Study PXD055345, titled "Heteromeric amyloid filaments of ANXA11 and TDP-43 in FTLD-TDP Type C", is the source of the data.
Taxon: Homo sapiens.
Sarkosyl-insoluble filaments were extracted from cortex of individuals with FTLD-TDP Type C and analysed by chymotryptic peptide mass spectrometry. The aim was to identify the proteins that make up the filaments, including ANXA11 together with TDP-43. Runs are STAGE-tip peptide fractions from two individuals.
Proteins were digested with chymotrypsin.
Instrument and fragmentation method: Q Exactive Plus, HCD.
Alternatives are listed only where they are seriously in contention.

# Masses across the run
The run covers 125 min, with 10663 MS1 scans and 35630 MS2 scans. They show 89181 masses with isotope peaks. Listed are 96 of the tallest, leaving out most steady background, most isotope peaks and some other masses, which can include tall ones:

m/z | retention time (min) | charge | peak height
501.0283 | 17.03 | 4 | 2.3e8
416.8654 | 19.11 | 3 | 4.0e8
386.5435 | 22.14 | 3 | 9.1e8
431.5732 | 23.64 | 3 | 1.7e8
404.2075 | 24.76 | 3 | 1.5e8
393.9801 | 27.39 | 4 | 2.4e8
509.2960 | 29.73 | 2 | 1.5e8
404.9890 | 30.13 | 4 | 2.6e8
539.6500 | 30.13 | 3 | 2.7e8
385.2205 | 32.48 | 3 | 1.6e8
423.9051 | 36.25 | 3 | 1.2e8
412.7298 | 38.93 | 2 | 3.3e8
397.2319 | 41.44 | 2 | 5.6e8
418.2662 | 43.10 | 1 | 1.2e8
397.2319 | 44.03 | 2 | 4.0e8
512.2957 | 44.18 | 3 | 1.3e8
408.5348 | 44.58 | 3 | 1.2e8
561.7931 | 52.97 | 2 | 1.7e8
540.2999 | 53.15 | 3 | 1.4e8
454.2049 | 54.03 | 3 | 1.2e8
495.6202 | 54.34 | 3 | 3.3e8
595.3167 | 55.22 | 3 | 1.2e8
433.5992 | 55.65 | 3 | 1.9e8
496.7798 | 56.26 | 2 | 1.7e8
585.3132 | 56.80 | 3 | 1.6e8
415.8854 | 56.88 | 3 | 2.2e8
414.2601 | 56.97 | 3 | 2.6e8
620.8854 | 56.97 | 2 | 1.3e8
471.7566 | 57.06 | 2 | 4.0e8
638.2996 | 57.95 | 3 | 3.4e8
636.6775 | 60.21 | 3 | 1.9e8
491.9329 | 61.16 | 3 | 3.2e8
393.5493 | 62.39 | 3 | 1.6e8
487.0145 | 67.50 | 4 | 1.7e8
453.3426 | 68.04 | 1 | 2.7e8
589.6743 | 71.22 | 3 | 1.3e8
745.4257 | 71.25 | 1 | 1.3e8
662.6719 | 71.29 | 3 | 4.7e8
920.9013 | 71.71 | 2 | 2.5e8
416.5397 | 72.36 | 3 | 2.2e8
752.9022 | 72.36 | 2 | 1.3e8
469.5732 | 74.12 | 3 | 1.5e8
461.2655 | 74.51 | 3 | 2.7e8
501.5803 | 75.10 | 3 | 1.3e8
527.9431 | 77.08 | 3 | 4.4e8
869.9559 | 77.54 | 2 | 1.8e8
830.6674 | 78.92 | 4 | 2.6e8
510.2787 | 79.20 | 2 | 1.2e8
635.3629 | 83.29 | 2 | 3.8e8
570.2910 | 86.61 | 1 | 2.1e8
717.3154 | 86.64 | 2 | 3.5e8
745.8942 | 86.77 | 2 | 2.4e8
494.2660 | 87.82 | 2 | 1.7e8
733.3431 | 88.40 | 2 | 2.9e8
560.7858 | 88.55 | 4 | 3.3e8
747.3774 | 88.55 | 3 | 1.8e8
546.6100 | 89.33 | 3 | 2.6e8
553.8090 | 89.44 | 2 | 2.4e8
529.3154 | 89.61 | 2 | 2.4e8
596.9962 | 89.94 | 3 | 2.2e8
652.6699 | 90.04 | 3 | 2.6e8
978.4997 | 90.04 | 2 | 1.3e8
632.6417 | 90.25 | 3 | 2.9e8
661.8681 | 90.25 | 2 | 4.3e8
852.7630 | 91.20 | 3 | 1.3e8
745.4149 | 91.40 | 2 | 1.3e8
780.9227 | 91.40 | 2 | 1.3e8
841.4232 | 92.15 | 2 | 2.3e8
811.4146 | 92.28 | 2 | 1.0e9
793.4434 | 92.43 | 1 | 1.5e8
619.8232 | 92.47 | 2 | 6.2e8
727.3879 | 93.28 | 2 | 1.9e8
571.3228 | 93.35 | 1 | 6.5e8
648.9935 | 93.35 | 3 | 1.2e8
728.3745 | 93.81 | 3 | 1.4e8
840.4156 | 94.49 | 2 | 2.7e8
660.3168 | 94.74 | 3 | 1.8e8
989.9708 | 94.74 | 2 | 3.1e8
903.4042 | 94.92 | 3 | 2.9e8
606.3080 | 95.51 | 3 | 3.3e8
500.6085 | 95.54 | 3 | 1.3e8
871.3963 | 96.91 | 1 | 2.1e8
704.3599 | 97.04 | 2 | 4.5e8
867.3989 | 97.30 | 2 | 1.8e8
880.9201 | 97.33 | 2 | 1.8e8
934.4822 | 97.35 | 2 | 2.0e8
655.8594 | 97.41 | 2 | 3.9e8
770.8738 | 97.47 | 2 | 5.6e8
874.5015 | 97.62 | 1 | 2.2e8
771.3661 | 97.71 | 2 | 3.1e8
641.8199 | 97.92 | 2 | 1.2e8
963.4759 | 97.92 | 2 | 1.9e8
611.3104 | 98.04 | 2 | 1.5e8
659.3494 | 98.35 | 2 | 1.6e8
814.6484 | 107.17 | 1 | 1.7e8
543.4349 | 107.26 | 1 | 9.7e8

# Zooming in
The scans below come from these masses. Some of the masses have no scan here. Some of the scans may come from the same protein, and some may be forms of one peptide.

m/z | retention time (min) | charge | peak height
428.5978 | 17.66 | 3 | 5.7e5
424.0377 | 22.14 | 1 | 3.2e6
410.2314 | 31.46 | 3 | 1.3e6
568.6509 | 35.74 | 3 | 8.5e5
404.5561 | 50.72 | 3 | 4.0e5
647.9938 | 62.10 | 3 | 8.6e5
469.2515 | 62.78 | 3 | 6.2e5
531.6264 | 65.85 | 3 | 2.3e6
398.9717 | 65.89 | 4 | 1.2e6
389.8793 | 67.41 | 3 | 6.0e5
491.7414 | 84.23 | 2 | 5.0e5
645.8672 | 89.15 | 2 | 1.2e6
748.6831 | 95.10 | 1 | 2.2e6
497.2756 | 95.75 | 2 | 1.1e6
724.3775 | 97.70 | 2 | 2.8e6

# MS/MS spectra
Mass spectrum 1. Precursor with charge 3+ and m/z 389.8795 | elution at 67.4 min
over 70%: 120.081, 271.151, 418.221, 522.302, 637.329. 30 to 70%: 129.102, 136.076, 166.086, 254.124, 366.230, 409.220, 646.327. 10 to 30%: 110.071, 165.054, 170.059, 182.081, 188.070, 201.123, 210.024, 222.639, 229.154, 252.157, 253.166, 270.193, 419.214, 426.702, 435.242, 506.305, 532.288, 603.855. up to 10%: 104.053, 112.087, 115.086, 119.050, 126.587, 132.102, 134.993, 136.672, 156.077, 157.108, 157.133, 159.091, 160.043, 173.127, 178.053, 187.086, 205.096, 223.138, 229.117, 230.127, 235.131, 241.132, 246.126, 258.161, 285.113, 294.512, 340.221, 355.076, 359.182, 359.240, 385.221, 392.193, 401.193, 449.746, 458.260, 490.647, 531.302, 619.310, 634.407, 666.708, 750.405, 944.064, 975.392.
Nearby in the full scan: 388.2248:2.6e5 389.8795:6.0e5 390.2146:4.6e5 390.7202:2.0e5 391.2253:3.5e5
Peak labels:
y1 182.081
y3 409.220
y4 522.302
y5 637.329
y6 750.405
b2 271.151
b3 418.221
b4 531.302
b5 646.327
b7++ 458.260
y3-NH3 392.193
b2-NH3 254.124
b3-NH3 401.193
b7-NH3++ 449.746
ID-CO internal 201.123
ID internal 229.117
IR internal 270.193
DIR internal 385.221
RFID internal 532.288
R-NH3 immonium 112.087
F immonium 120.081
Y immonium 136.076
Assignment: NRFIDIRAY (confidence 99%)

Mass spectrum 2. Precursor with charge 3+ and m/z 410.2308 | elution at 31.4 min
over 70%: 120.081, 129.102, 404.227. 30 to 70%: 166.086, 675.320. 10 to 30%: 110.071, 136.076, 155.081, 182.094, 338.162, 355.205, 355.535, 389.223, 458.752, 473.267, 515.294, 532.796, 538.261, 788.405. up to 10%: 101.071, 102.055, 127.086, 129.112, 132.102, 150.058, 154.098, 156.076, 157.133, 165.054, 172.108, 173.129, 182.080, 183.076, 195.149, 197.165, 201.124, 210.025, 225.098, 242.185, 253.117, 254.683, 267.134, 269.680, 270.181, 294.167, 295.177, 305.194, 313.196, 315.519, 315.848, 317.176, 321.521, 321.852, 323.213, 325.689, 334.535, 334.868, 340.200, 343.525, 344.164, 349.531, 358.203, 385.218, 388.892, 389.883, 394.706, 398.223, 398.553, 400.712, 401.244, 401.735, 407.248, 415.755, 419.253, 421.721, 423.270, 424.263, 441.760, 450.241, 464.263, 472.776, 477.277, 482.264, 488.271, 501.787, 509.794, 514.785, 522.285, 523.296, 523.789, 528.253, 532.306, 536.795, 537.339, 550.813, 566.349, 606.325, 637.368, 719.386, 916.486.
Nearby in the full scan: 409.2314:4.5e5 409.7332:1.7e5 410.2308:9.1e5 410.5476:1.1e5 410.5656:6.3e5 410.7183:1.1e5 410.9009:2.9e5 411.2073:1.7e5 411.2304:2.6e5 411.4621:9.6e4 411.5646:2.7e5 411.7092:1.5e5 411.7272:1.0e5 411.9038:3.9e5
Peak labels:
y1 166.086
y2 267.134
y4 538.261
y5 675.320
y5++ 338.162
y6 788.405
y6++ 394.706
y7++ 458.752
y8++ 515.294
y9++ 550.813
b7++ 424.263
b9++ 532.306
y7-NH3++ 450.241
b2-H2O 182.094
b2-NH3 183.076
b3-H2O 295.177
b4-H2O 423.270
b5-NH3 537.339
b7-NH3++ 415.755
b8-H2O++ 472.776
b8-NH3++ 473.267
b9-H2O++ 523.296
b9-NH3++ 523.789
a1 101.071
a2 172.108
prec-H2O+++ 404.227
IK internal 242.185
HR internal 294.167
IHR internal 407.248
H immonium 110.071
F immonium 120.081
R immonium 129.112
Assignment: QAIKIHRDTF (confidence 99%)

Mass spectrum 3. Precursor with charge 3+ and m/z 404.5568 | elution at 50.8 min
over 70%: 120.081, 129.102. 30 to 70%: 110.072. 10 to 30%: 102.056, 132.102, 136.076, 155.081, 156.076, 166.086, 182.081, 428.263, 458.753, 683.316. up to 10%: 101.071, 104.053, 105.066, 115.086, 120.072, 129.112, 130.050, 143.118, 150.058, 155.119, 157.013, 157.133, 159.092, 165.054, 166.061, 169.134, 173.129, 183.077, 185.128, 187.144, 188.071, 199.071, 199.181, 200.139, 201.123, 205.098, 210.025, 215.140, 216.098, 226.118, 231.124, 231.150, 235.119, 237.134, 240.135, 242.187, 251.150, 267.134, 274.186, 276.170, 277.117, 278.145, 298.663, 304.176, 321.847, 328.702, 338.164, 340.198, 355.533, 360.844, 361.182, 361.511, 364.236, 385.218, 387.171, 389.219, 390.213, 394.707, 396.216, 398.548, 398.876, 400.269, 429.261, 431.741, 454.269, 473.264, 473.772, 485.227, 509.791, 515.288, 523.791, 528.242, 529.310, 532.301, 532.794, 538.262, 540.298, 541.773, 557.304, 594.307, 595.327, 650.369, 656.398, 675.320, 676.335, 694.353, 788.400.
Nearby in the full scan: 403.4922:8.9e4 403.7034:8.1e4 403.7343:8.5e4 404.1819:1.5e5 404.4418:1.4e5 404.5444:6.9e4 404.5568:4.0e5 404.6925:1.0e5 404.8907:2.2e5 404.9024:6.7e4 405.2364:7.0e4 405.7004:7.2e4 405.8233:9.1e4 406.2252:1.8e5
Relative to scan 2, this peptide measures about 17.02 Da lighter. The peaks in common include that scan's y1, y2, y4, y5, y5++, y6, y6++ and y7++. Shifted by that mass, divided by the ion's charge: that scan's b9++ to 523.791.
Peak labels:
y1 166.086
y2 267.134
y4 538.262
y5 675.320
y5++ 338.164
y6 788.400
y6++ 394.707
y7++ 458.753
b2 183.077
b8++ 473.264
b9++ 523.791
b6-H2O++ 328.702
a2 155.081
prec-H2O+++ 398.548
prec-NH3+++ 398.876
Q immonium 101.071
H immonium 110.072
F immonium 120.081
R immonium 129.112
Assignment: [-17.0265]-QAIKIHRDTF (confidence 99%)

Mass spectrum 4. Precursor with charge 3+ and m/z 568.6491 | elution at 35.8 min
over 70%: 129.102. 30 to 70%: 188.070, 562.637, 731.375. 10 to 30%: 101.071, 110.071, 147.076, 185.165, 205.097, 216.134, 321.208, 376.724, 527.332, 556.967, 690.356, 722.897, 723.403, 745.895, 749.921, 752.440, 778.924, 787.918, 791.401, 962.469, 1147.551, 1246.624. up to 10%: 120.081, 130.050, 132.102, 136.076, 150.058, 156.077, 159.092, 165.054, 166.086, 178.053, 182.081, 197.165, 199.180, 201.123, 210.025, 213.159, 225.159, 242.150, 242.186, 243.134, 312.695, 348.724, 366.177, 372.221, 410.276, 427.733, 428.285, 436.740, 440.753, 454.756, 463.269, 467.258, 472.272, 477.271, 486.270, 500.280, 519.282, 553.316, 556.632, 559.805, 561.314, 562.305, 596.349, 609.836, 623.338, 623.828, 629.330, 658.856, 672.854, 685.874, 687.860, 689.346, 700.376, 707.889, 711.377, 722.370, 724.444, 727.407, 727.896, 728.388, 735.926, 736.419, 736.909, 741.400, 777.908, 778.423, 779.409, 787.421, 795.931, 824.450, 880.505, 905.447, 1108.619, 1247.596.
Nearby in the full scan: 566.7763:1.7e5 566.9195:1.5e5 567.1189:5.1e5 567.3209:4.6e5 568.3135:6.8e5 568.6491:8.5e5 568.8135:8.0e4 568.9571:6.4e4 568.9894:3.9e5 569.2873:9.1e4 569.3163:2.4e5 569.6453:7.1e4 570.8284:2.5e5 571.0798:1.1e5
Peak labels:
y1 205.097
y4 561.314
y5 690.356
y6 791.401
y7 905.447
y8 962.469
y10 1147.551
y11 1246.624
y12++ 687.860
y13++ 731.375
y14++ 787.918
b2 242.186
b14++ 749.921
y13-H2O++ 722.370
y14-NH3++ 779.409
b2-NH3 225.159
b14-NH3++ 741.400
prec-H2O+++ 562.305
prec-NH3+++ 562.637
SKVG internal 372.221
LSKV internal 428.285
ERTV internal 486.270
Q immonium 101.071
W immonium 159.092
Assignment: KLSKVGQGNTERTVW isolated at M+1 (confidence 99%)

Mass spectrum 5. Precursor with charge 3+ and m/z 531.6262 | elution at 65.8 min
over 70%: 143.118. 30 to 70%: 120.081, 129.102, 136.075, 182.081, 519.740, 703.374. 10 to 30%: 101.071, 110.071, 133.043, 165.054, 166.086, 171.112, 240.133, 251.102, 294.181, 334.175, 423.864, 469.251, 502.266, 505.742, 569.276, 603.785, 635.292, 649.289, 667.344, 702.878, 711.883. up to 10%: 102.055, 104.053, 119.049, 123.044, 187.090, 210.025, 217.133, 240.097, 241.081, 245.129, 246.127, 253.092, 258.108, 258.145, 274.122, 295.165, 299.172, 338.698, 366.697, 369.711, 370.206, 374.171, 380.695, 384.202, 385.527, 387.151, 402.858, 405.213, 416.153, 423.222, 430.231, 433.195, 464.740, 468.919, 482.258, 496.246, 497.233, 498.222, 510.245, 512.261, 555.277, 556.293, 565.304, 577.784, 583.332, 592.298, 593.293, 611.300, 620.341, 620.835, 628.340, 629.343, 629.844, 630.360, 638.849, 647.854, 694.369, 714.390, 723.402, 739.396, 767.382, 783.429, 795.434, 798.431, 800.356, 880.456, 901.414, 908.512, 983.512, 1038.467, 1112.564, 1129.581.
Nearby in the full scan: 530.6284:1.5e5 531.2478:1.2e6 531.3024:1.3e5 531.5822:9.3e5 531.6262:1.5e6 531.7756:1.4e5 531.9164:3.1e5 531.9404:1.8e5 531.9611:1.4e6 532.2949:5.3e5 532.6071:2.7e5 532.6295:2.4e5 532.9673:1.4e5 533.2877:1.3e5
Peak labels:
y1 166.086
y2 294.181
y3 423.222
y5 667.344
y5++ 334.175
y6 795.434
y9++ 583.332
y10++ 647.854
y11++ 711.883
b2 171.112
b3 299.172
b7 798.431
b12++ 714.390
y3-H2O 405.213
y10-H2O++ 638.849
y11-H2O++ 702.878
y11-NH3++ 703.374
a2 143.118
PFE internal 374.171
QEE internal 387.151
KPFE internal 502.266
Q immonium 101.071
E immonium 102.055
F immonium 120.081
Assignment: GIQEEKLKPFEKF (confidence 99%)

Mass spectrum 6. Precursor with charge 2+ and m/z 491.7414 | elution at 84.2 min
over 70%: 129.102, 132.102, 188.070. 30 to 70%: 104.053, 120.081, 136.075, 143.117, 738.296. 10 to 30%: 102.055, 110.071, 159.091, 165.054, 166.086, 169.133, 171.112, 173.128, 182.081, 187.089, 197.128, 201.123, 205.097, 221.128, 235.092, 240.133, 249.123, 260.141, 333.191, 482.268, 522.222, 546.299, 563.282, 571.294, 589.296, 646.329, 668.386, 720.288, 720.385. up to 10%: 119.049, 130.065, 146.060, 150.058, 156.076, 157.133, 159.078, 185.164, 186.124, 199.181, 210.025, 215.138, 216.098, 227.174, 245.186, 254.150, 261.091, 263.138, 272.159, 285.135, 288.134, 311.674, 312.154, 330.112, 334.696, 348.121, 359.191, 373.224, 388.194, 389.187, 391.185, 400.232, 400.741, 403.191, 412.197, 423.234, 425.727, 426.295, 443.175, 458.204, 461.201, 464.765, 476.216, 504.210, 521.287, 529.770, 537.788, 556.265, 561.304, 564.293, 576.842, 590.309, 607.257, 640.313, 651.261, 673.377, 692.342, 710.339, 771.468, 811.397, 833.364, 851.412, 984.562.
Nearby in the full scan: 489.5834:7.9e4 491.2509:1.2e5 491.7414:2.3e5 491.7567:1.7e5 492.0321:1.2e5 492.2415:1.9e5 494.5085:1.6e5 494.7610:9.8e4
Peak labels:
y1 132.102
y2 245.186
y6 720.385
b3 391.185
b4 522.222
b5 651.261
b6 738.296
y2-H2O 227.174
b4-H2O 504.210
b6-H2O 720.288
b7-H2O 833.364
a2 235.092
E immonium 102.055
M immonium 104.053
Assignment: MMKMESIL (confidence 95%)

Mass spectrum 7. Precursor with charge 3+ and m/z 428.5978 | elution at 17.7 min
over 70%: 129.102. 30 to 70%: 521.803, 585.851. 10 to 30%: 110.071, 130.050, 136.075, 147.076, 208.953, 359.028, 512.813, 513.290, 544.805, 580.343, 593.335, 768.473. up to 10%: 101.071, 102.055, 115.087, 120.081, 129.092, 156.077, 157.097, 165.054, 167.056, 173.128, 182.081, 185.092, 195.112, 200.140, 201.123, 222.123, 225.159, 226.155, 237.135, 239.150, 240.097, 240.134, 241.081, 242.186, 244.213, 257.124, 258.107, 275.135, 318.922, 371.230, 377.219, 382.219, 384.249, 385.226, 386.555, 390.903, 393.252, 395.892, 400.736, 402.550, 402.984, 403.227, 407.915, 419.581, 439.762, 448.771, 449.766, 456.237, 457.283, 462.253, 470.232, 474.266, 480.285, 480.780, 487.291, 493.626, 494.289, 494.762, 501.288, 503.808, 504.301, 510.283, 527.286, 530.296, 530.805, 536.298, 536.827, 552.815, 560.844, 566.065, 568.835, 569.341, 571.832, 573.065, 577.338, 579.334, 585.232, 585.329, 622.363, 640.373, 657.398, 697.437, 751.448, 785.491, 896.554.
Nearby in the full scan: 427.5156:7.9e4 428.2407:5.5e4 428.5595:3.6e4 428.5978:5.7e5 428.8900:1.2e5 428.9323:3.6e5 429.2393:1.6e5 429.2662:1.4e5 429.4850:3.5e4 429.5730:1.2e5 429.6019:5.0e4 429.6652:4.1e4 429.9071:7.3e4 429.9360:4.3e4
Peak labels:
y1 147.076
y2 275.135
y3 403.227
y4 474.266
y7++ 400.736
y8++ 457.283
y9++ 521.803
y10++ 585.851
y10+++ 390.903
b2 242.186
b3 371.230
y1-NH3 130.050
y2-H2O 257.124
y2-NH3 258.107
y8-NH3++ 448.771
y9-NH3++ 513.290
y10-NH3++ 577.338
b2-NH3 225.159
b10-NH3++ 560.844
Q immonium 101.071
E immonium 102.055
Assignment: LKEIRAVAKQQ (confidence 99%)

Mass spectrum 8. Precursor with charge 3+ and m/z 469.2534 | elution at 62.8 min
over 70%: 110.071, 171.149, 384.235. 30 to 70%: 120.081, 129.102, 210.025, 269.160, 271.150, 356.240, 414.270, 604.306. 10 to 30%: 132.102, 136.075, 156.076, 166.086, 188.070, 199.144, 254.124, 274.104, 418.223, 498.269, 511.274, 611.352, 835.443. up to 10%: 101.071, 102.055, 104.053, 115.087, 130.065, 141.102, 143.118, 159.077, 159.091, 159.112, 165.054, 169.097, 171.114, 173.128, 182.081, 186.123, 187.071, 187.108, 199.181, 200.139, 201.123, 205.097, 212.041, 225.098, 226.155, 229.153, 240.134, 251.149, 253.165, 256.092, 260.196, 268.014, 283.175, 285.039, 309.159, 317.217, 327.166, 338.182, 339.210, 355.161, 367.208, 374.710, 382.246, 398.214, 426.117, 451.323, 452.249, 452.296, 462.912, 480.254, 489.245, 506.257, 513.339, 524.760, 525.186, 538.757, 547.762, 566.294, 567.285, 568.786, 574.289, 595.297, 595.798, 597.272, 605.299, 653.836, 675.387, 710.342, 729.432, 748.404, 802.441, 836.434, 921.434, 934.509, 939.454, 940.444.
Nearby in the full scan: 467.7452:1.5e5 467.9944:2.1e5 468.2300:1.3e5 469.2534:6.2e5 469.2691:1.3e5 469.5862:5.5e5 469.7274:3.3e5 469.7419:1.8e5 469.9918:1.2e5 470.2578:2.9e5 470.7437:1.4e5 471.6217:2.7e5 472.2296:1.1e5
Peak labels:
y1 132.102
y2 269.160
y4 498.269
y5 611.352
y6 748.404
y6++ 374.710
y7 835.443
y7++ 418.223
y8 934.509
y9++ 511.274
y10++ 568.786
y11++ 604.306
y12++ 653.836
b2 199.144
y2-H2O 251.149
y4-H2O 480.254
y11-H2O++ 595.297
y11-NH3++ 595.798
a2 171.149
ADS-H2O internal 256.092
ADS internal 274.104
SHI internal 338.182
Q immonium 101.071
H immonium 110.071
Assignment: VVADSVSHITQHL (confidence 99%)

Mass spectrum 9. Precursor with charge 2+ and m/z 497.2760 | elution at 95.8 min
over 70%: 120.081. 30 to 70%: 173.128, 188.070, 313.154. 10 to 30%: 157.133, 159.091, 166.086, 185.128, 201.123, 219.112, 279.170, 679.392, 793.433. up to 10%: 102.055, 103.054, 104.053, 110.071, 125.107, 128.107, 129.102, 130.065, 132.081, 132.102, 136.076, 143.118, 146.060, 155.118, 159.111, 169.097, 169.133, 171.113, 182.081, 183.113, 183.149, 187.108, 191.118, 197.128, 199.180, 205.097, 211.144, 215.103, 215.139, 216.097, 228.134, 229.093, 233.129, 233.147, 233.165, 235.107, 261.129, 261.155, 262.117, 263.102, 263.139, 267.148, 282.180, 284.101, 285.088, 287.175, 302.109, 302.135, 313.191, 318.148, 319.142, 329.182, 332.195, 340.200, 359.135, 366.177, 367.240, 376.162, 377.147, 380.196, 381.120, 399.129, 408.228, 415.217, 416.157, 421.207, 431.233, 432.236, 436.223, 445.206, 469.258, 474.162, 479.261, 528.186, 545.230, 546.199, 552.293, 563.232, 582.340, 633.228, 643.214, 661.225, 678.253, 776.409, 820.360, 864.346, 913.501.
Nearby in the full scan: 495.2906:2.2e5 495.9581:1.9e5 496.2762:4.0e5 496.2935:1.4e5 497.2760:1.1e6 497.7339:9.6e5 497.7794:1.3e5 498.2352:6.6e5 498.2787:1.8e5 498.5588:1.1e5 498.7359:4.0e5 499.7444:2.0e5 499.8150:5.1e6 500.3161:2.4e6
Peak labels:
y1 166.086
y2 313.154
y3 469.258
y4 582.340
y5 679.392
y5++ 340.200
y6 793.433
b2 201.123
y6-NH3 776.409
b2-H2O 183.113
a2 173.128
PI-CO internal 183.149
PI internal 211.144
LN internal 228.134
F immonium 120.081
Assignment: SLNPIRFF (confidence 90%)

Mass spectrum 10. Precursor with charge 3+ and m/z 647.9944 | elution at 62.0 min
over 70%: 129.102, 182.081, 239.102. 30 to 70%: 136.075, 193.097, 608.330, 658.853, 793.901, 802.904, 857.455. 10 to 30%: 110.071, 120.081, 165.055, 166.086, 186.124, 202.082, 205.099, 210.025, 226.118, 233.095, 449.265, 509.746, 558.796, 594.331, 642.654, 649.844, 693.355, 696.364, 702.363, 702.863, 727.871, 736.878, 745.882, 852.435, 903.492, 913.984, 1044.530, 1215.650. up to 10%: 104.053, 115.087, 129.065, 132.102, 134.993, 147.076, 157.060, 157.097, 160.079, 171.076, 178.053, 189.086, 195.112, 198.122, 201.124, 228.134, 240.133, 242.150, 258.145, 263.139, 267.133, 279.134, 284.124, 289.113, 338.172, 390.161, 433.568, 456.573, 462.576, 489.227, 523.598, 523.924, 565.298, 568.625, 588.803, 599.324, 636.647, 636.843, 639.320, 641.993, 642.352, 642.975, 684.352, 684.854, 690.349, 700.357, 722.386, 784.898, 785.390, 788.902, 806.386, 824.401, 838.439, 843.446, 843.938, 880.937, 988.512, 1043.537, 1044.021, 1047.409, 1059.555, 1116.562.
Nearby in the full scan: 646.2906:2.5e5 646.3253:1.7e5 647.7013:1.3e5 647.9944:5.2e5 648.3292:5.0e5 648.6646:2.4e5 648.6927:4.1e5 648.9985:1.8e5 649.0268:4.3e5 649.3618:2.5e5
Peak labels:
y1 182.081
y2 239.102
y3 338.172
b2 233.095
b9 988.512
b10 1059.555
b11 1116.562
b11++ 558.796
b12 1215.650
b12++ 608.330
b13++ 658.853
b14++ 702.363
b15++ 745.882
b16++ 802.904
b17++ 852.435
b18++ 880.937
y14-H2O++ 696.364
b7-NH3 785.390
b12-H2O++ 599.324
b13-H2O++ 649.844
b14-H2O++ 693.355
b15-H2O++ 736.878
b16-H2O++ 793.901
b17-H2O++ 843.446
b17-NH3++ 843.938
a2 205.099
prec-H2O+++ 641.993
AG internal 129.065
GV-CO internal 129.102
GV internal 157.097
TS-H2O internal 171.076
TS internal 189.086
IS internal 201.124
SN internal 202.082
VAG internal 228.134
SVA-H2O internal 240.133
SVA internal 258.145
SSN internal 289.113
TSSN internal 390.161
M immonium 104.053
Y immonium 136.075
b14++ 13C 702.863
Assignment: MTKDGRISVAGVTSSNVGY (confidence 99%)

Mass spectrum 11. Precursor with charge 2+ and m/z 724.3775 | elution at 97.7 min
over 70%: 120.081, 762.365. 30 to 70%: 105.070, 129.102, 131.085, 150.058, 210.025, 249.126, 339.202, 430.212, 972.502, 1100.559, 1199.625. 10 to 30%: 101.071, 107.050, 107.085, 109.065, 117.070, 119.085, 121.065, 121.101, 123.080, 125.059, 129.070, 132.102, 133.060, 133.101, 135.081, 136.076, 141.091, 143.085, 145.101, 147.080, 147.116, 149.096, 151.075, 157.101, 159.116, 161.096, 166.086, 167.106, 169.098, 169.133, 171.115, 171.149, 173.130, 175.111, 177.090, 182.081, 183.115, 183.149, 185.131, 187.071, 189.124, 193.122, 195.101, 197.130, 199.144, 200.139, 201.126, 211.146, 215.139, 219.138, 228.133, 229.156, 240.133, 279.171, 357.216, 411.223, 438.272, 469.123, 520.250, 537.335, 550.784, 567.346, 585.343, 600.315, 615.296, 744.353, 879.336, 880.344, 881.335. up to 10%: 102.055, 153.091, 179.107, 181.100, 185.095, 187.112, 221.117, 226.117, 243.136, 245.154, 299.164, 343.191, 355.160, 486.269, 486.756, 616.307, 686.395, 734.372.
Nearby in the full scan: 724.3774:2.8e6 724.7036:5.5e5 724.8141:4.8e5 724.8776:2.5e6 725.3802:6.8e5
Peak labels:
y1 150.058
y2 249.126
y6 686.395
b5 615.296
b6 762.365
b7++ 430.212
b8 972.502
b8++ 486.756
b9 1100.559
b9++ 550.784
b10 1199.625
b10++ 600.315
b2-H2O 226.117
b3-H2O 355.160
b6-H2O 744.353
a6 734.372
PLQ internal 339.202
PLQV internal 438.272
FPLQ internal 486.269
PLQVV internal 537.335
Q immonium 101.071
E immonium 102.055
F immonium 120.081
Assignment: KDEELFPLQVVM (confidence 99%)

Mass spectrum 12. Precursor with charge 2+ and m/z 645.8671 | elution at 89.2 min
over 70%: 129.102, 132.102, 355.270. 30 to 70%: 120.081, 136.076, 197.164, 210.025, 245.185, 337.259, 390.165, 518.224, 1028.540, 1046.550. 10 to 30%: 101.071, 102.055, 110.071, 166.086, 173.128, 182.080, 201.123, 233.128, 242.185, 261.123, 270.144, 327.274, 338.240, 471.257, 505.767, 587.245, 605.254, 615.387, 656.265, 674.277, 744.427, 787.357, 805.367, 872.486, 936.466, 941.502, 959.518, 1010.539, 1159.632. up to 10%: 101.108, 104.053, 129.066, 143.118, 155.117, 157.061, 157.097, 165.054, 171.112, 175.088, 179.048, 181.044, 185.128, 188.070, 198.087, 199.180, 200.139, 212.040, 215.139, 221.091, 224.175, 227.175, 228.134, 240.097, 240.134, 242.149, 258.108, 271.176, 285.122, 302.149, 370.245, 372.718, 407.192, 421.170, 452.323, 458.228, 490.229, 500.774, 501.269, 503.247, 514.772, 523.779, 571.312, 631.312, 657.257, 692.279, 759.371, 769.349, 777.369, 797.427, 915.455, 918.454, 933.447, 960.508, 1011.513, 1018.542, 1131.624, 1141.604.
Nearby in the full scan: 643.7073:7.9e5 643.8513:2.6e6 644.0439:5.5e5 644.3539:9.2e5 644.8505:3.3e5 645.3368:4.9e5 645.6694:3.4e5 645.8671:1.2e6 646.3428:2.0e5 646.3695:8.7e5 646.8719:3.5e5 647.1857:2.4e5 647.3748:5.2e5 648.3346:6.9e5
Peak labels:
y1 132.102
y2 245.185
y8 936.466
b2 242.185
b3 355.270
b4 452.323
b5 615.387
b6 744.427
b6++ 372.718
b7 872.486
b8 959.518
b9 1046.550
b9++ 523.779
b10 1159.632
y2-H2O 227.175
y8-H2O 918.454
b2-H2O 224.175
b3-H2O 337.259
b3-NH3 338.240
b8-H2O 941.502
b8-H2O++ 471.257
b9-H2O 1028.540
b9-H2O++ 514.772
b10-H2O++ 571.312
a1 101.108
a3 327.274
SL-CO internal 173.128
SL internal 201.123
PY-CO internal 233.128
EQ-H2O internal 240.097
EQ internal 258.108
PY internal 261.123
PYE internal 390.165
YEQ internal 421.170
LPYE internal 503.247
PYEQ internal 518.224
PYEQS internal 605.254
Q immonium 101.071
E immonium 102.055
Y immonium 136.076
Assignment: KLLPYEQSSLL (confidence 99%)

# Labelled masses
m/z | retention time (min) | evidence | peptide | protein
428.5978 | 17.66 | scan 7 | LKEIRAVAKQQ | WASHC4
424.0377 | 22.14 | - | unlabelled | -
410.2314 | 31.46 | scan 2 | QAIKIHRDTF | WASHC4
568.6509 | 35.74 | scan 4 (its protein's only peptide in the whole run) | KLSKVGQGNTERTVW isolated at M+1 | PTPN11 (rests on one peptide)
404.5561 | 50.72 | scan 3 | [-17.0265]-QAIKIHRDTF | WASHC4
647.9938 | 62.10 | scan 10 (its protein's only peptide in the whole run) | MTKDGRISVAGVTSSNVGY | GOT2 (rests on one peptide)
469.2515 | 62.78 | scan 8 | VVADSVSHITQHL | WASHC4
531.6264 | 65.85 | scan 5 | GIQEEKLKPFEKF | WASHC4
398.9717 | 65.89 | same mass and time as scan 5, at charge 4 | GIQEEKLKPFEKF | WASHC4
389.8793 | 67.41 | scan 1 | NRFIDIRAY | WASHC4
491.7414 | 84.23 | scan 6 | MMKMESIL | WASHC4
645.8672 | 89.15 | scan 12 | KLLPYEQSSLL | WASHC4
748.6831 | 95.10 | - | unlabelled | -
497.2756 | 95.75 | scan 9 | SLNPIRFF | WASHC4
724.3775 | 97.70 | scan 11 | KDEELFPLQVVM | WASHC4

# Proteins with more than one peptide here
- Scans 1, 2, 3, 5, 6, 7, 8, 9, 11 and 12: 9 peptides of WASH complex subunit 4 (WASHC4, Q2M389). These scans cover residues 67-77, 235-247, 381-390, 413-420, 496-508, 573-584, 712-728 and 1081-1091 of its 1173 residues.